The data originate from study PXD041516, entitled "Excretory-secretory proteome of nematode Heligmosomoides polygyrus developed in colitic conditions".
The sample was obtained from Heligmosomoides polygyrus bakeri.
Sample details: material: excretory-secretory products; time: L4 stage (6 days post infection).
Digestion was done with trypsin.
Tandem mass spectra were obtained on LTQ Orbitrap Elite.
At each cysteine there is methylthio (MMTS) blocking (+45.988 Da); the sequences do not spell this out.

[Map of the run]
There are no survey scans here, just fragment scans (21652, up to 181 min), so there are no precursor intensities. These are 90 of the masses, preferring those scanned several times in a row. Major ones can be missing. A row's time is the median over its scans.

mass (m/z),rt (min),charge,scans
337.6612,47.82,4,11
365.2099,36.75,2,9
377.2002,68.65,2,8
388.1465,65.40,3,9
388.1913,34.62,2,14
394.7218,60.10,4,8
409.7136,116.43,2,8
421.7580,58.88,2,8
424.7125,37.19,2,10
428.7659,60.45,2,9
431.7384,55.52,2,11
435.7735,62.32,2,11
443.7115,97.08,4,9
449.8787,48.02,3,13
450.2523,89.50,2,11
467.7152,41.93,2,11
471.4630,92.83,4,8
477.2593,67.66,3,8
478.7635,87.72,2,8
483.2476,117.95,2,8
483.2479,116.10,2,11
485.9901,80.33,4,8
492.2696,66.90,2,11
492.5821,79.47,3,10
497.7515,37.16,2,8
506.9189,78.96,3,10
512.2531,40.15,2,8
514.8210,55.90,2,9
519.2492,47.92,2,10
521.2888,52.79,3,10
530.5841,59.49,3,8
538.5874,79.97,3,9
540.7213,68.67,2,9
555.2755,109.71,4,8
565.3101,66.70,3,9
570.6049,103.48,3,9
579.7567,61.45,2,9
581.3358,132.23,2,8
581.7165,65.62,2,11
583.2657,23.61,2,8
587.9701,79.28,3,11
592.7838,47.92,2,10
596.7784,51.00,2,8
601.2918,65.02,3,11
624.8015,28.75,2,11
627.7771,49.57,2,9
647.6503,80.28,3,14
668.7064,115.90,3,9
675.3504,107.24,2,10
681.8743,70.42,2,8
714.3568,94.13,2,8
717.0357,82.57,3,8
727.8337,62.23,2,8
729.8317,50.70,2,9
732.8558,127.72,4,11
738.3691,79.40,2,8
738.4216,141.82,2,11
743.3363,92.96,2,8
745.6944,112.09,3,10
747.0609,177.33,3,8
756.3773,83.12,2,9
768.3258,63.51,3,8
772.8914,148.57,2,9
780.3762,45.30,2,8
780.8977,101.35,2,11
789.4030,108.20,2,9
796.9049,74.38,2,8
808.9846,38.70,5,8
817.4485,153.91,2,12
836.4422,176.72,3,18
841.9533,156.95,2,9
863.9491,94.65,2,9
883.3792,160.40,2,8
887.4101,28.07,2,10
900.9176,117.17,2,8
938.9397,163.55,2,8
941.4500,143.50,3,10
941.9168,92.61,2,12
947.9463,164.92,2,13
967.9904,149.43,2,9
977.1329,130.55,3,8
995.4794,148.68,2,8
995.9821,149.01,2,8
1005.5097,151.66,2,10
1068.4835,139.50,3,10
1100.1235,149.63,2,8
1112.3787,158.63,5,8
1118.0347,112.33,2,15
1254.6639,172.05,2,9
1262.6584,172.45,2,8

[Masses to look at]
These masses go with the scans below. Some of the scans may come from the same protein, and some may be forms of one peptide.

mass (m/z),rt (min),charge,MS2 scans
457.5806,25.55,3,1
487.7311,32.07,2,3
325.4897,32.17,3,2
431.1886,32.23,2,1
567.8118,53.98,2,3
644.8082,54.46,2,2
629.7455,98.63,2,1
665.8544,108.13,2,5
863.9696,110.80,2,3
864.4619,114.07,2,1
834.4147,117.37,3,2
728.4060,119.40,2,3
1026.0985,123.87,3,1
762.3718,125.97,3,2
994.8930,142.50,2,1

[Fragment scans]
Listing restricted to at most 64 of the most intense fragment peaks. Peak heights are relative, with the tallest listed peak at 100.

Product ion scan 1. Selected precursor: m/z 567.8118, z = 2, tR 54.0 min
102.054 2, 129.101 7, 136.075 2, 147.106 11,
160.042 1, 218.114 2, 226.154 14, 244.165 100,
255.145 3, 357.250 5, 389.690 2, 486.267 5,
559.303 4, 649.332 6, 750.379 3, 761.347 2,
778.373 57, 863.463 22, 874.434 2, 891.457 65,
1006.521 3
Rank 1: RISEYEIPK - 99%
Source protein: Transthyretin-related-1 (ttr-1, G3C8V9)
Matched peaks:
102.054  imm E
129.101  y1-H2O
136.075  imm Y
226.154  y2-H2O
244.165  y2
357.250  y3
389.690  b6(2+)
486.267  b4
559.303  precursor-NH3(2+)
649.332  b5
750.379  a6
761.347  b6-NH3
778.373  b6
863.463  a7
874.434  b7-NH3
891.457  b7

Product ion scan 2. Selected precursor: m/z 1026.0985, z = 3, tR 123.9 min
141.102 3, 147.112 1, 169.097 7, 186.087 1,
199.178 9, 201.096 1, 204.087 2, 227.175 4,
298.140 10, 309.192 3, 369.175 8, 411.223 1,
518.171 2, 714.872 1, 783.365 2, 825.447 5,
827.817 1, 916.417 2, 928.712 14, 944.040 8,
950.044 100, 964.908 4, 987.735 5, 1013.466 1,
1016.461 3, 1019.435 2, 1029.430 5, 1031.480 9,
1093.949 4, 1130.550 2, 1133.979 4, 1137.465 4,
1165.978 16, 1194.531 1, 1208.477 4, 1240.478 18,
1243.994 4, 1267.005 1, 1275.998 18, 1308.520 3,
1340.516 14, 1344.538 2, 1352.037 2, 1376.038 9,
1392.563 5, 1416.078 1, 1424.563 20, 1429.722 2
Rank 1: LLPAEACGSEESM[Oxidation]ESQRPCNLGPCTGLK as its M+2 isotope - 85%
Source protein: ADAM_spacer1 domain-containing protein (A0A8L8JEW4)
Matched peaks:
147.112  y1
199.178  a2
227.175  b2
298.140  int PAE
369.175  int PAEA
411.223  int LPAE
518.171  int PAEAC
950.044  y26(3+)
964.908  y17(2+)
987.735  y27(3+)
1019.435  precursor-H2O(3+)
1029.430  y18(2+)
1093.949  y19(2+)
1133.979  y21-CH4SO(2+)
1137.465  y20(2+)
1165.978  y21(2+)
1208.477  y22-CH4SO(2+)
1240.478  y22(2+)
1243.994  y23-CH4SO(2+)
1275.998  y23(2+)
1308.520  y24-CH4SO(2+)
1340.516  y24(2+)
1376.038  y25(2+)
1392.563  y26-CH4SO(2+)
1424.563  y26(2+)

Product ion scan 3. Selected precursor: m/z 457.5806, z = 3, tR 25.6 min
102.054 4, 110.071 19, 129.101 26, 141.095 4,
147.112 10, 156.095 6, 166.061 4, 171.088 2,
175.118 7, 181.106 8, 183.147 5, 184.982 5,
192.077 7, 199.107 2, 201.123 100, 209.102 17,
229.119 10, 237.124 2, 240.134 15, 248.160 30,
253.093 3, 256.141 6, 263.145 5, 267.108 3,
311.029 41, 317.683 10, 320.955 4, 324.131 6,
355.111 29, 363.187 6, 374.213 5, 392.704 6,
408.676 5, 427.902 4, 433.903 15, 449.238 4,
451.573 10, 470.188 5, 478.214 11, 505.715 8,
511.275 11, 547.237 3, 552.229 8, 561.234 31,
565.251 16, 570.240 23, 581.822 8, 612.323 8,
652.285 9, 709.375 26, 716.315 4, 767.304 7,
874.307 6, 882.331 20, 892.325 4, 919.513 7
Rank 1: AHDKPLPTHQAR - 99%
Source protein: Death-associated protein 1 (HPBE_LOCUS17903, A0A183G7W1)
Matched peaks:
110.071  imm H
175.118  y1
181.106  a2
209.102  b2
256.141  y4(2+)
324.131  b3
374.213  y3
433.903  y11(3+)
511.275  y4
581.822  y10(2+)
612.323  y5
709.375  y6
919.513  y8

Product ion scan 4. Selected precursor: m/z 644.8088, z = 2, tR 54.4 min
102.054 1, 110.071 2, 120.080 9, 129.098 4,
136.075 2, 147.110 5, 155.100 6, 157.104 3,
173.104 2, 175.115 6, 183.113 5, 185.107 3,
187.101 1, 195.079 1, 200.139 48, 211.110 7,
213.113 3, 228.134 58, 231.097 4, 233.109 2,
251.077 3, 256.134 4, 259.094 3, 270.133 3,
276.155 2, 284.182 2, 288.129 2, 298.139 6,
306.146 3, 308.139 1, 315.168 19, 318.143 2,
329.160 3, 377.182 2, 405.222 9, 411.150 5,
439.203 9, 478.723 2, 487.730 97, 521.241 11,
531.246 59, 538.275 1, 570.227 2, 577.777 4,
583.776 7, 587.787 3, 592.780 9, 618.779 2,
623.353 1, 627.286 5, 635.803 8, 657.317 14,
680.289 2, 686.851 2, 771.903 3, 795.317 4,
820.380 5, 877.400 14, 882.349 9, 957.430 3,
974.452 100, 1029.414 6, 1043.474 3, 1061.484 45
Rank 1: NLSPGYHDVMR - 99%
Source protein: ADAM_spacer1 domain-containing protein (A0A8L8JEW4)
Matched peaks:
110.071  imm H
136.075  imm Y
200.139  a2
211.110  b2-NH3
228.134  b2
298.139  b3-NH3
315.168  b3
318.143  int PGY
329.160  y5(2+)
439.203  y7(2+)
478.723  y8-H2O(2+)
487.730  y8(2+)
531.246  y9(2+)
570.227  int PGYHD
587.787  y10(2+)
635.803  precursor-H2O(2+)
657.317  y5
820.380  y6
877.400  y7
957.430  y8-NH3
974.452  y8
1043.474  y9-H2O
1061.484  y9

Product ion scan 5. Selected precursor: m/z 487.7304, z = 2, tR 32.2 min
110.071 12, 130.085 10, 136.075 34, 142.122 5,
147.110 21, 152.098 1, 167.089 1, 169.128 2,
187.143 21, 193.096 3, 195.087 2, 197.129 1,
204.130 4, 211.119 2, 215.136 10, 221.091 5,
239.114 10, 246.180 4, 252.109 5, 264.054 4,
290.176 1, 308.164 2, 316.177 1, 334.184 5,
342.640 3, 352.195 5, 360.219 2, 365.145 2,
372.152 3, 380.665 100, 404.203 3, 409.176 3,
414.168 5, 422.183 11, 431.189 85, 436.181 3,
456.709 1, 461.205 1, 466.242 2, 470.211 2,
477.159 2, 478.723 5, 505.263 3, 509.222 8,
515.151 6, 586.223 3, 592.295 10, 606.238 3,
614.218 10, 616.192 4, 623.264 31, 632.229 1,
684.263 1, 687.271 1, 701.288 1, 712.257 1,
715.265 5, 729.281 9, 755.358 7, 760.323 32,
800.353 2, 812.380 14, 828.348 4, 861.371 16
Rank 1: ITHNCNVK - 99%
Source protein: Transthyretin-related-1 (ttr-1, G3C8V9)
Matched peaks:
110.071  imm H
130.085  y1-NH3
187.143  a2
197.129  b2-H2O
211.119  int TH-CO
215.136  b2
239.114  int TH
246.180  y2
252.109  int HN
334.184  b3-H2O
352.195  b3
365.145  b6(2+)
372.152  y6-NH3(2+)
380.665  y6(2+)
422.183  y7-H2O(2+)
431.189  y7(2+)
466.242  b4
477.159  int NCNV
478.723  precursor-H2O(2+)
509.222  y4
515.151  int HNCN
606.238  y5-NH3
623.264  y5
701.288  a6
712.257  b6-NH3
729.281  b6
760.323  y6
800.353  a7
828.348  b7
861.371  y7

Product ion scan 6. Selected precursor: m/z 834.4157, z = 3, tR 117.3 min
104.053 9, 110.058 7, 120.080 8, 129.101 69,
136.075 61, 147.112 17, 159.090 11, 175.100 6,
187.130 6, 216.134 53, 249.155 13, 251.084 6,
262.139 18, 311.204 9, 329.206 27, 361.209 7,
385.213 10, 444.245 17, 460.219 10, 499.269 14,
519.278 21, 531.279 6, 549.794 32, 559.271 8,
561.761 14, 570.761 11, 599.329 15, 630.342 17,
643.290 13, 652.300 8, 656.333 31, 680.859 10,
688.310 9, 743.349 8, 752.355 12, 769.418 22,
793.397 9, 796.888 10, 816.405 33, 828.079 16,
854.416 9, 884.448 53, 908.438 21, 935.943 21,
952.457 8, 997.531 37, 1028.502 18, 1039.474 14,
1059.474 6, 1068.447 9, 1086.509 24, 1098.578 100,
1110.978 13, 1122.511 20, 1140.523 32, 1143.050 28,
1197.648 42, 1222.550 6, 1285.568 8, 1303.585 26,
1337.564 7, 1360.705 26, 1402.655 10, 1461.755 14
Rank 1: SKIDSVYDMTYVTLDIHSAVDK as its M+1 isotope - 99%
Source protein: Transthyretin-related-1 (ttr-1, G3C8V9)
Matched peaks:
104.053  imm M
129.101  y1-H2O
136.075  imm Y
147.112  y1
216.134  b2
262.139  y2
311.204  b3-H2O
361.209  y3
385.213  y7(2+)
444.245  b4
499.269  y9(2+)
519.278  y5
531.279  b5
549.794  y10(2+)
561.761  b10-H2O(2+)
570.761  b10(2+)
599.329  y11(2+)
630.342  b6
643.290  b11-H2O(2+)
652.300  b11(2+)
656.333  y6
680.859  y12(2+)
743.349  b13-H2O(2+)
752.355  b13(2+)
769.418  y7
828.079  precursor-H2O(3+)
854.416  y15(2+)
884.448  y8
908.438  b8
935.943  y16(2+)
997.531  y9
1039.474  b9
1086.509  y19(2+)
1098.578  y10
1122.511  b10-H2O
1140.523  b10
1143.050  y20(2+)
1197.648  y11
1285.568  b11-H2O
1303.585  b11
1360.705  y12
1402.655  b12
1461.755  y13

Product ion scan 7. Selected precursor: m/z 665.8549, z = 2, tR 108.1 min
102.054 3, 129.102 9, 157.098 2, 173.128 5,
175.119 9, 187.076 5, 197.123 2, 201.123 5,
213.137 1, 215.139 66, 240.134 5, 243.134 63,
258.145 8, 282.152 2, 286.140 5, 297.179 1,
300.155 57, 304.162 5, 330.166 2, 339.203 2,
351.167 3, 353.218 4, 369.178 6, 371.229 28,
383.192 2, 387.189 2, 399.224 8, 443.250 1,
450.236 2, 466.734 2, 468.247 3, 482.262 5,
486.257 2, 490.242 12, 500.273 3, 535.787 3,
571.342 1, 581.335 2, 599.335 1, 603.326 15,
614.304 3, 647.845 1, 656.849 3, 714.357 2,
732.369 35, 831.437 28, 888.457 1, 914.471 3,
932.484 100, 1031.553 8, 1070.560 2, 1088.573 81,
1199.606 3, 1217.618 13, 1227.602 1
Rank 1: LEGVTVELWER - 99%
Source protein: Transthyretin-related-1 (ttr-1, G3C8V9)
Matched peaks:
102.054  imm E
129.102  int GV-CO
157.098  int GV
173.128  int VT-CO
175.119  y1
201.123  int VT
215.139  a2
240.134  int GVT-H2O
243.134  b2
258.145  int GVT
286.140  int EGV
300.155  b3
304.162  y2
330.166  int TVE
371.229  a4
387.189  int EGVT
399.224  b4
443.250  int TVEL
482.262  b5-H2O
490.242  y3
500.273  b5
535.787  y9-H2O(2+)
571.342  a6
581.335  b6-H2O
599.335  b6
603.326  y4
656.849  precursor-H2O(2+)
714.357  y5-H2O
732.369  y5
831.437  y6
914.471  y7-H2O
932.484  y7
1031.553  y8
1070.560  y9-H2O
1088.573  y9
1199.606  y10-H2O
1217.618  y10

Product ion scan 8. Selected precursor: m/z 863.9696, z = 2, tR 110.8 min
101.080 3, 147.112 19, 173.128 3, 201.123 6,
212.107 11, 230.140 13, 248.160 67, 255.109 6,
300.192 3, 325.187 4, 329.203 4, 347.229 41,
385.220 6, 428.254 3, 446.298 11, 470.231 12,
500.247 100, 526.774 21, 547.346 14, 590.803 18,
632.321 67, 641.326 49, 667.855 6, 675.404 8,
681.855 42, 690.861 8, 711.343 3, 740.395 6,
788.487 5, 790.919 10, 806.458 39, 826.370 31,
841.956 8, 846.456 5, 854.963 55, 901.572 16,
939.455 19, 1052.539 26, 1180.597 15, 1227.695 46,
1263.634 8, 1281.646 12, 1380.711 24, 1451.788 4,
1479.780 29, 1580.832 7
Rank 1: DRLDPNDLLQTVVTK - 99%
Source protein: Transthyretin-related-1 (ttr-1, G3C8V9)
Matched peaks:
147.112  y1
173.128  int TV-CO
201.123  int TV
248.160  y2
255.109  b2-NH3
300.192  int TVV
347.229  y3
385.220  b3
428.254  int QTVV
446.298  y4
470.231  b8(2+)
500.247  b4
526.774  b9(2+)
547.346  y5
590.803  b10(2+)
632.321  b11-H2O(2+)
641.326  b11(2+)
675.404  y6
681.855  b12-H2O(2+)
690.861  b12(2+)
711.343  b6
740.395  b13(2+)
788.487  y7
790.919  b14(2+)
806.458  y14(2+)
826.370  b7
854.963  precursor-H2O(2+)
901.572  y8
939.455  b8
1052.539  b9
1180.597  b10
1227.695  y11
1263.634  b11-H2O
1281.646  b11
1380.711  b12
1451.788  a13
1479.780  b13
1580.832  b14

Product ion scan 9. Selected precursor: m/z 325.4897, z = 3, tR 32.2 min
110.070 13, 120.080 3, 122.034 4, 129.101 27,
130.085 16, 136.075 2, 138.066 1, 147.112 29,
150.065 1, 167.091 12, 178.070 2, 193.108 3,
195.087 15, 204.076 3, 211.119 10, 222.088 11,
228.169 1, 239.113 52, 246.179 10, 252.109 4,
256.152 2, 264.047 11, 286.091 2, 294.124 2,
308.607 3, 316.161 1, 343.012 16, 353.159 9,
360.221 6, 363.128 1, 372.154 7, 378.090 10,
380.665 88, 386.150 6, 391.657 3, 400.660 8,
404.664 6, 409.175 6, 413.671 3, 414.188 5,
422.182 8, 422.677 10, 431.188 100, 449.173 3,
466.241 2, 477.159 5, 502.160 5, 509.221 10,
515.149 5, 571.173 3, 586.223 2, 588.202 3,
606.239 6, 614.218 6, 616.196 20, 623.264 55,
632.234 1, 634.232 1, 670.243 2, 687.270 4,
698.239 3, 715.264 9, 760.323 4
Same neutral mass as scan 5, at another charge and at about the same time. The peaks in common include that scan's b4, y2, y4, y5, y6, y6(2+) and y7(2+).
Rank 1: ITHNCNVK - 99%
Source protein: Transthyretin-related-1 (ttr-1, G3C8V9)
Matched peaks:
110.070  imm H
129.101  y1-H2O
130.085  y1-NH3
147.112  y1
211.119  int TH-CO
228.169  y2-H2O
239.113  int TH
246.179  y2
252.109  int HN
264.047  int NC
353.159  int THN
360.221  y3
372.154  y6-NH3(2+)
378.090  int NCN
380.665  y6(2+)
422.182  y7-H2O(2+)
422.677  y7-NH3(2+)
431.188  y7(2+)
466.241  b4
477.159  int NCNV
509.221  y4
515.149  int HNCN
606.239  y5-NH3
623.264  y5
760.323  y6

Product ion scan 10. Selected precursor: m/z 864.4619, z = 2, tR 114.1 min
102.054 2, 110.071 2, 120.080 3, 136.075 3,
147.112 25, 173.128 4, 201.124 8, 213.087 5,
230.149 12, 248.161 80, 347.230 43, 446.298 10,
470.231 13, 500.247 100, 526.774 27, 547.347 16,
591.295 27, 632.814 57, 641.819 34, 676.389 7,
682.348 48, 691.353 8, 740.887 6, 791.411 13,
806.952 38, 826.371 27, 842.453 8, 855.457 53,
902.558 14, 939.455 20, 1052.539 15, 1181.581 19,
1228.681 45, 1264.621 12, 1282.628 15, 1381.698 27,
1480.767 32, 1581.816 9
Compared with scan 8, this peptide measures about 0.98 Da heavier. The peaks in common include that scan's b8(2+), b9, b9(2+), y1, y2, y3, y4 and y5. Shifted by that mass, divided by the ion's charge: scan 8's b10 to 1181.581, b10(2+) to 591.295, b11 to 1282.628, b11(2+) to 641.819, b12 to 1381.698.
Rank 1: DRLDPNDLLQ[Deamidated]TVVTK - 99%
Source protein: Transthyretin-related-1 (ttr-1, G3C8V9)
Matched peaks:
147.112  y1
173.128  int TV-CO
201.124  int TV
213.087  int DP
230.149  y2-H2O
248.161  y2
347.230  y3
446.298  y4
470.231  b8(2+)
500.247  b4
526.774  b9(2+)
547.347  y5
591.295  b10(2+)
632.814  b11-H2O(2+)
641.819  b11(2+)
676.389  y6
682.348  b12-H2O(2+)
691.353  b12(2+)
740.887  b13(2+)
791.411  b14(2+)
806.952  y14(2+)
826.371  b7
855.457  precursor-H2O(2+)
902.558  y8
939.455  b8
1052.539  b9
1181.581  b10
1228.681  y11
1264.621  b11-H2O
1282.628  b11
1381.698  b12
1480.767  b13
1581.816  b14

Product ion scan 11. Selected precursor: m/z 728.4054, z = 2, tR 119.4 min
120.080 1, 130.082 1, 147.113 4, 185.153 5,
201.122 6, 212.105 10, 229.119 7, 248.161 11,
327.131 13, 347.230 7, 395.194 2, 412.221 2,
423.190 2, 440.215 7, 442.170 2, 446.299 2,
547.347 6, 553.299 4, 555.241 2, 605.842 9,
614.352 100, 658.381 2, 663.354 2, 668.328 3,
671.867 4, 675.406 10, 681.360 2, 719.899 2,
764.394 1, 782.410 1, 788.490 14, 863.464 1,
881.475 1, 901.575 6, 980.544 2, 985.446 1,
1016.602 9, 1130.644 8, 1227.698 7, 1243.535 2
Relative to scan 8, this peptide measures about 271.13 Da lighter. The peaks in common include that scan's y2, y3, y4, y5, y6, y7, y8 and y11. Moved by the same mass: that scan's b4 to 229.119 (b2 here), b6 to 440.215 (b4 here), b7 to 555.241 (b5 here), b8 to 668.328 (b6 here).
Rank 1: LDPNDLLQTVVTK - 99%
Source protein: Transthyretin-related-1 (ttr-1, G3C8V9)
Matched peaks:
147.113  y1
201.122  a2
212.105  int PN
229.119  b2
248.161  y2
327.131  int DPN
347.230  y3
412.221  a4
423.190  b4-NH3
440.215  b4
446.299  y4
547.347  y5
553.299  int PNDLL
555.241  b5
605.842  y11-NH3(2+)
614.352  y11(2+)
658.381  y6-NH3
663.354  y12-NH3(2+)
668.328  b6
671.867  y12(2+)
675.406  y6
681.360  int PNDLLQ
719.899  precursor-NH3(2+)
788.490  y7
901.575  y8
1016.602  y9
1130.644  y10
1227.698  y11

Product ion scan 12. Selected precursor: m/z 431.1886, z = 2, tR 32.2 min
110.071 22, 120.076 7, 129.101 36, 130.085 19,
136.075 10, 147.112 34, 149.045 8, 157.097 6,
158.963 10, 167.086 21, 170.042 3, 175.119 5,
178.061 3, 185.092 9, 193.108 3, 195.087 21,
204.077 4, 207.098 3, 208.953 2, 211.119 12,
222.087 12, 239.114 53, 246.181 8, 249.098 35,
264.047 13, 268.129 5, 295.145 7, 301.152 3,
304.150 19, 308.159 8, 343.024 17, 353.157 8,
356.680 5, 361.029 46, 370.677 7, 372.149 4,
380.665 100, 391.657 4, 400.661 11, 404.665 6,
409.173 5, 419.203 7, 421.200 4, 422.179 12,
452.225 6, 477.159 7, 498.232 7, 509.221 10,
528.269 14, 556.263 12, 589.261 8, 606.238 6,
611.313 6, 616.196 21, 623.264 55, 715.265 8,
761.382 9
Compared with scan 5, this peptide measures about 113.08 Da lighter. Recurring here: that scan's y2, y4, y5 and y6(2+). Shifted by that mass: that scan's b3 to 239.114 (b2 here), b4 to 353.157 (b3 here), b6 to 616.196 (b5 here), b7 to 715.265 (b6 here).
Rank 1: THNCNVK - 98%
Source protein: Transthyretin-related-1 (ttr-1, G3C8V9)
Matched peaks:
110.071  imm H
129.101  y1-H2O
130.085  y1-NH3
147.112  y1
211.119  a2
239.114  b2
246.181  y2
264.047  int NC
353.157  b3
372.149  y6-NH3(2+)
380.665  y6(2+)
422.179  precursor-H2O(2+)
477.159  int NCNV
509.221  y4
606.238  y5-NH3
616.196  b5
623.264  y5
715.265  b6

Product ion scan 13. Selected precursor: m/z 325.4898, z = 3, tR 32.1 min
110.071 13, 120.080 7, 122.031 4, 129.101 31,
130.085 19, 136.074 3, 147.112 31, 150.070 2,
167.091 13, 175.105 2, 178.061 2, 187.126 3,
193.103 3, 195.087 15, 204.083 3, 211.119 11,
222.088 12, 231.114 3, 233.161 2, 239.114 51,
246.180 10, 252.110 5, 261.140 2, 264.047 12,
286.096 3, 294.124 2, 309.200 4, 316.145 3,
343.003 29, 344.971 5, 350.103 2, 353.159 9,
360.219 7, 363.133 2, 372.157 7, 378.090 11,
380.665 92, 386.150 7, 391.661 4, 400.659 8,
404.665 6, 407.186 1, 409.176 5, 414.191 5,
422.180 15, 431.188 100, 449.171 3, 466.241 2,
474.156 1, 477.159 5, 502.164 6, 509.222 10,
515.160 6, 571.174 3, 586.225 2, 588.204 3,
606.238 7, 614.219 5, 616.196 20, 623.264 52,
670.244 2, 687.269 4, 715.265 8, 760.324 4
Same precursor as scan 9 and at about the same time. Shared peaks include that scan's y1, y2, y3, y4, y5, y6, y6(2+) and y7(2+).
Rank 1: ITHNCNVK - 99%
Source protein: Transthyretin-related-1 (ttr-1, G3C8V9)
Matched peaks:
110.071  imm H
129.101  y1-H2O
130.085  y1-NH3
147.112  y1
211.119  int TH-CO
239.114  int TH
246.180  y2
252.110  int HN
264.047  int NC
353.159  int THN
360.219  y3
372.157  y6-NH3(2+)
378.090  int NCN
380.665  y6(2+)
422.180  y7-H2O(2+)
431.188  y7(2+)
466.241  b4
477.159  int NCNV
509.222  y4
606.238  y5-NH3
623.264  y5
760.324  y6

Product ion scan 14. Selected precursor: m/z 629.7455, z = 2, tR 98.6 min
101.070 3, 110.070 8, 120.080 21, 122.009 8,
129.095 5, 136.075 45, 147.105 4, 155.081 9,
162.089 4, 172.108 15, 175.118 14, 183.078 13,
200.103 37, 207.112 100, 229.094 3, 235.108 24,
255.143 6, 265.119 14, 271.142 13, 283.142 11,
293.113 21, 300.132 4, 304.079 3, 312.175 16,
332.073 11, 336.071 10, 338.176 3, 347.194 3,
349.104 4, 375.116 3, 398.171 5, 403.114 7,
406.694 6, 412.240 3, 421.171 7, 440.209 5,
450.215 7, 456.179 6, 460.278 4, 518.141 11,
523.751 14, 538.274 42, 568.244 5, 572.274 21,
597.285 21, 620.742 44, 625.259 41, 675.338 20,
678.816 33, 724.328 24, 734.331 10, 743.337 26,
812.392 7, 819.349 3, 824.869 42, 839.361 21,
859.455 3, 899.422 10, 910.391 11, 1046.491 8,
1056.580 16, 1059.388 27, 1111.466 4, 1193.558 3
Rank 1: QACADVGFCPR - 99%
Source protein: Saposin B-type domain-containing protein (HPBE_LOCUS27080, A0A183GWL0)
Matched peaks:
101.070  a1
120.080  imm F
172.108  a2
175.118  y1
183.078  b2-NH3
200.103  b2
255.143  y2-NH3
332.073  b3-NH3
336.071  int CAD
349.104  b3
403.114  b4-NH3
421.171  y3
518.141  b5-NH3
568.244  y4
620.742  precursor-H2O(2+)
625.259  y5
724.328  y6
839.361  y7
910.391  y8
1059.388  y9

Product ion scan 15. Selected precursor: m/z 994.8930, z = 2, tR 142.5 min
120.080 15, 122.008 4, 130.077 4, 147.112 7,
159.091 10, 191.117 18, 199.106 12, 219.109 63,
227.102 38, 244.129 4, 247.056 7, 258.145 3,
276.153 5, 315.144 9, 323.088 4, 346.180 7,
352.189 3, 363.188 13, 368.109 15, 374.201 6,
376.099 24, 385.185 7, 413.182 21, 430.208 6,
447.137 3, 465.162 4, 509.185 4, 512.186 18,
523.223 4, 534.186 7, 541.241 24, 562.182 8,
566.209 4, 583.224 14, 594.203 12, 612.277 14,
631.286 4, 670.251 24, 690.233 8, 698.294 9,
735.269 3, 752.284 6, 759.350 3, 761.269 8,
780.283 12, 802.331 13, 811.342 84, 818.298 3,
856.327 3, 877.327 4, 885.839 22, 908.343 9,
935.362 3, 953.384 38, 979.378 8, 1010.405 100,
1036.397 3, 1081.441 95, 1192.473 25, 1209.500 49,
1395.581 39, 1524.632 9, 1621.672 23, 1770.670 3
Rank 1: FACPEWQAGPWSACSEK - 99%
Source protein: ADAM_spacer1 domain-containing protein (A0A8L8JEW4)
Matched peaks:
120.080  imm F
147.112  y1
159.091  imm W
191.117  a2
199.106  int PE-CO
219.109  b2
227.102  int PE
247.056  int CP
258.145  y2-H2O
276.153  y2
315.144  int WQ
363.188  y3
368.109  b3
376.099  int CPE
413.182  int PEW
447.137  int ACPE
465.162  b4
512.186  y4
541.241  int PEWQ
562.182  int CPEW
566.209  a5
583.224  y5
594.203  b5
612.277  int PEWQA
670.251  y6
698.294  y12(2+)
752.284  a6
780.283  b6
802.331  y14-H2O(2+)
811.342  y14(2+)
856.327  y7
877.327  y15-NH3(2+)
885.839  y15(2+)
908.343  b7
953.384  y8
979.378  b8
1010.405  y9
1036.397  b9
1081.441  y10
1192.473  y11-NH3
1209.500  y11
1395.581  y12
1524.632  y13
1621.672  y14
1770.670  y15

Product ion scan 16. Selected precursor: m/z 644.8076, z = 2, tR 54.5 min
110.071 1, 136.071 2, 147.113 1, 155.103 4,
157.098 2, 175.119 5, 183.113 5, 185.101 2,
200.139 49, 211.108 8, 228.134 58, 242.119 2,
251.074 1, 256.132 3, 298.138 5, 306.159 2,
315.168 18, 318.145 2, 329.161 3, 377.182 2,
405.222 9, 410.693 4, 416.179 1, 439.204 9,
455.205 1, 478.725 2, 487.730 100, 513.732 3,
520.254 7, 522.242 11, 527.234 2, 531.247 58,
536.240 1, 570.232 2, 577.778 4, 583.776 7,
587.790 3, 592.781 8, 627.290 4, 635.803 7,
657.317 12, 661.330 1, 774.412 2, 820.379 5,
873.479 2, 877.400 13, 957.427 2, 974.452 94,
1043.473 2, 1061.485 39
Same precursor as scan 4 and at about the same time. Shared peaks include scan 4's y6, y7, y7(2+), y8, y8(2+), y9, y9(2+) and y10(2+).
Rank 1: NLSPGYHDVMR - 99%
Source protein: ADAM_spacer1 domain-containing protein (A0A8L8JEW4)
Matched peaks:
110.071  imm H
175.119  y1
200.139  a2
211.108  b2-NH3
228.134  b2
298.138  b3-NH3
306.159  y2
315.168  b3
318.145  int PGY
329.161  y5(2+)
410.693  y6(2+)
439.204  y7(2+)
455.205  int PGYH
478.725  y8-H2O(2+)
487.730  y8(2+)
520.254  y4
522.242  y9-H2O(2+)
531.247  y9(2+)
570.232  int PGYHD
587.790  y10(2+)
635.803  precursor-H2O(2+)
657.317  y5
820.379  y6
877.400  y7
957.427  y8-NH3
974.452  y8
1043.473  y9-H2O
1061.485  y9
Probable second peptide in the scan: DSNVVLVSEGNR (2+, m/z 644.83): b4 416.179, y6 661.330, y7 774.412, y8 873.479

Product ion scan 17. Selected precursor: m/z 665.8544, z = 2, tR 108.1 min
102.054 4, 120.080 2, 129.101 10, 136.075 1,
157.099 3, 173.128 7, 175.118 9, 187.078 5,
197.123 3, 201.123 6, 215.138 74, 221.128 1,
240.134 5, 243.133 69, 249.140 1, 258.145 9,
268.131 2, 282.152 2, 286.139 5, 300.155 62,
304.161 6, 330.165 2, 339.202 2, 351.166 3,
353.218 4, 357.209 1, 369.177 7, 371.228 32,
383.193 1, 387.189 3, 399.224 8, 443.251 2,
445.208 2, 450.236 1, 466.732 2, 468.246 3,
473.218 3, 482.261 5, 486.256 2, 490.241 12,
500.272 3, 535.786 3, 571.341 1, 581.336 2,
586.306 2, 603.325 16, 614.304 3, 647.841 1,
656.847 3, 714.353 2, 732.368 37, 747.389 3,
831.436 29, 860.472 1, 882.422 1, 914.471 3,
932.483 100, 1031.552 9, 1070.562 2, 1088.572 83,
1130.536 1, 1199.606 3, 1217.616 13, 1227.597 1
The same precursor as scan 7 and at about the same time. Recurring here: scan 7's y3, y4, y5, y6, y7, y8, y9 and y10.
Rank 1: LEGVTVELWER - 99%
Source protein: Transthyretin-related-1 (ttr-1, G3C8V9)
Matched peaks:
102.054  imm E
173.128  int VT-CO
175.118  y1
201.123  int VT
215.138  a2
240.134  int GVT-H2O
243.133  b2
258.145  int GVT
268.131  int EGV-H2O
286.139  int EGV
300.155  b3
304.161  y2
330.165  int TVE
371.228  a4
387.189  int EGVT
399.224  b4
443.251  int TVEL
473.218  y3-NH3
482.261  b5-H2O
490.241  y3
500.272  b5
535.786  y9-H2O(2+)
603.325  y4
656.847  precursor-H2O(2+)
714.353  y5-H2O
732.368  y5
831.436  y6
914.471  y7-H2O
932.483  y7
1031.552  y8
1070.562  y9-H2O
1088.572  y9
1199.606  y10-H2O
1217.616  y10

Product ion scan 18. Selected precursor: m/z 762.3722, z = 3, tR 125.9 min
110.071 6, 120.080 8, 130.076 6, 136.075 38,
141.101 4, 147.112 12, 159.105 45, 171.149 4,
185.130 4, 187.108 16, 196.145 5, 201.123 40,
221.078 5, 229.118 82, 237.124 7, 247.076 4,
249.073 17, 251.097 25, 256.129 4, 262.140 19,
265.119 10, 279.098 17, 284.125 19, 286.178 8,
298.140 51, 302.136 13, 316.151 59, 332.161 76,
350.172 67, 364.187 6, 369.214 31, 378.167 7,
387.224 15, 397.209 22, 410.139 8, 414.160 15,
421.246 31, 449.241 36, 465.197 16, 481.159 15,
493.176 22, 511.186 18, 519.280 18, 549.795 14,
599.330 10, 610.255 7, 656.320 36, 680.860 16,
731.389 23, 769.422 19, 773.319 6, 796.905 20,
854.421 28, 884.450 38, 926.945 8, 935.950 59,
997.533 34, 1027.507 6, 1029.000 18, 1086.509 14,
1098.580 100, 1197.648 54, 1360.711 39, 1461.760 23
Rank 1: IDSVYDMTYVTLDIHSAVDK - 99%
Source protein: Transthyretin-related-1 (ttr-1, G3C8V9)
Matched peaks:
110.071  imm H
136.075  imm Y
147.112  y1
187.108  int SV
201.123  a2
229.118  b2
237.124  int TY-CO
247.076  int DM
262.140  y2
265.119  int TY
279.098  int YD
284.125  int DSV-H2O
298.140  b3-H2O
302.136  int DSV
316.151  b3
332.161  int SVY-H2O
350.172  int SVY
364.187  int TYV
378.167  int VYD
397.209  b4-H2O
410.139  int YDM
465.197  int DSVY
511.186  int YDMT
519.280  y5
549.795  y10(2+)
599.330  y11(2+)
680.860  y12(2+)
731.389  y13(2+)
769.422  y7
796.905  y14(2+)
854.421  y15(2+)
884.450  y8
926.945  y16-H2O(2+)
935.950  y16(2+)
997.533  y9
1029.000  y18(2+)
1086.509  y19(2+)
1098.580  y10
1197.648  y11
1360.711  y12
1461.760  y13

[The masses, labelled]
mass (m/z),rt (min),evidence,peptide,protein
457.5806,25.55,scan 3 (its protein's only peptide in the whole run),AHDKPLPTHQAR,Death-associated protein 1 (A0A183G7W1) (rests on one peptide)
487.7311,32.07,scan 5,ITHNCNVK,ttr-1
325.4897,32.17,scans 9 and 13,ITHNCNVK,ttr-1
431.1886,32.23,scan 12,THNCNVK,ttr-1
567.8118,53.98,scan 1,RISEYEIPK,ttr-1
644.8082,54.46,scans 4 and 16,NLSPGYHDVMR,ADAM_spacer1 domain-containing protein (A0A8L8JEW4)
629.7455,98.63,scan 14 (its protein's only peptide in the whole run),QACADVGFCPR,Saposin B-type domain-containing protein (A0A183GWL0) (rests on one peptide)
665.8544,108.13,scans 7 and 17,LEGVTVELWER,ttr-1
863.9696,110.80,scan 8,DRLDPNDLLQTVVTK,ttr-1
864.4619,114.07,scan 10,DRLDPNDLLQ[Deamidated]TVVTK,ttr-1
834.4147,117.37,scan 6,SKIDSVYDMTYVTLDIHSAVDK as its M+1 isotope,ttr-1
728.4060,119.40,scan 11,LDPNDLLQTVVTK,ttr-1
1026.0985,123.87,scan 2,LLPAEACGSEESM[Oxidation]ESQRPCNLGPCTGLK as its M+2 isotope,ADAM_spacer1 domain-containing protein (A0A8L8JEW4)
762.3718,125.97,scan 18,IDSVYDMTYVTLDIHSAVDK,ttr-1
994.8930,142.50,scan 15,FACPEWQAGPWSACSEK,ADAM_spacer1 domain-containing protein (A0A8L8JEW4)

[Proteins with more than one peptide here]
- Scans 1, 5, 6, 7, 8, 9, 10, 11, 12, 13, 17 and 18: 8 peptides of Transthyretin-related-1 (ttr-1, G3C8V9). These scans cover residues 35-60, 83-90 and 96-126 of its 129 residues.
- Scans 2, 4, 15 and 16: 3 peptides of ADAM_spacer1 domain-containing protein (A0A8L8JEW4). These scans cover residues 27-37, 255-271 and 294-321 of its 417 residues.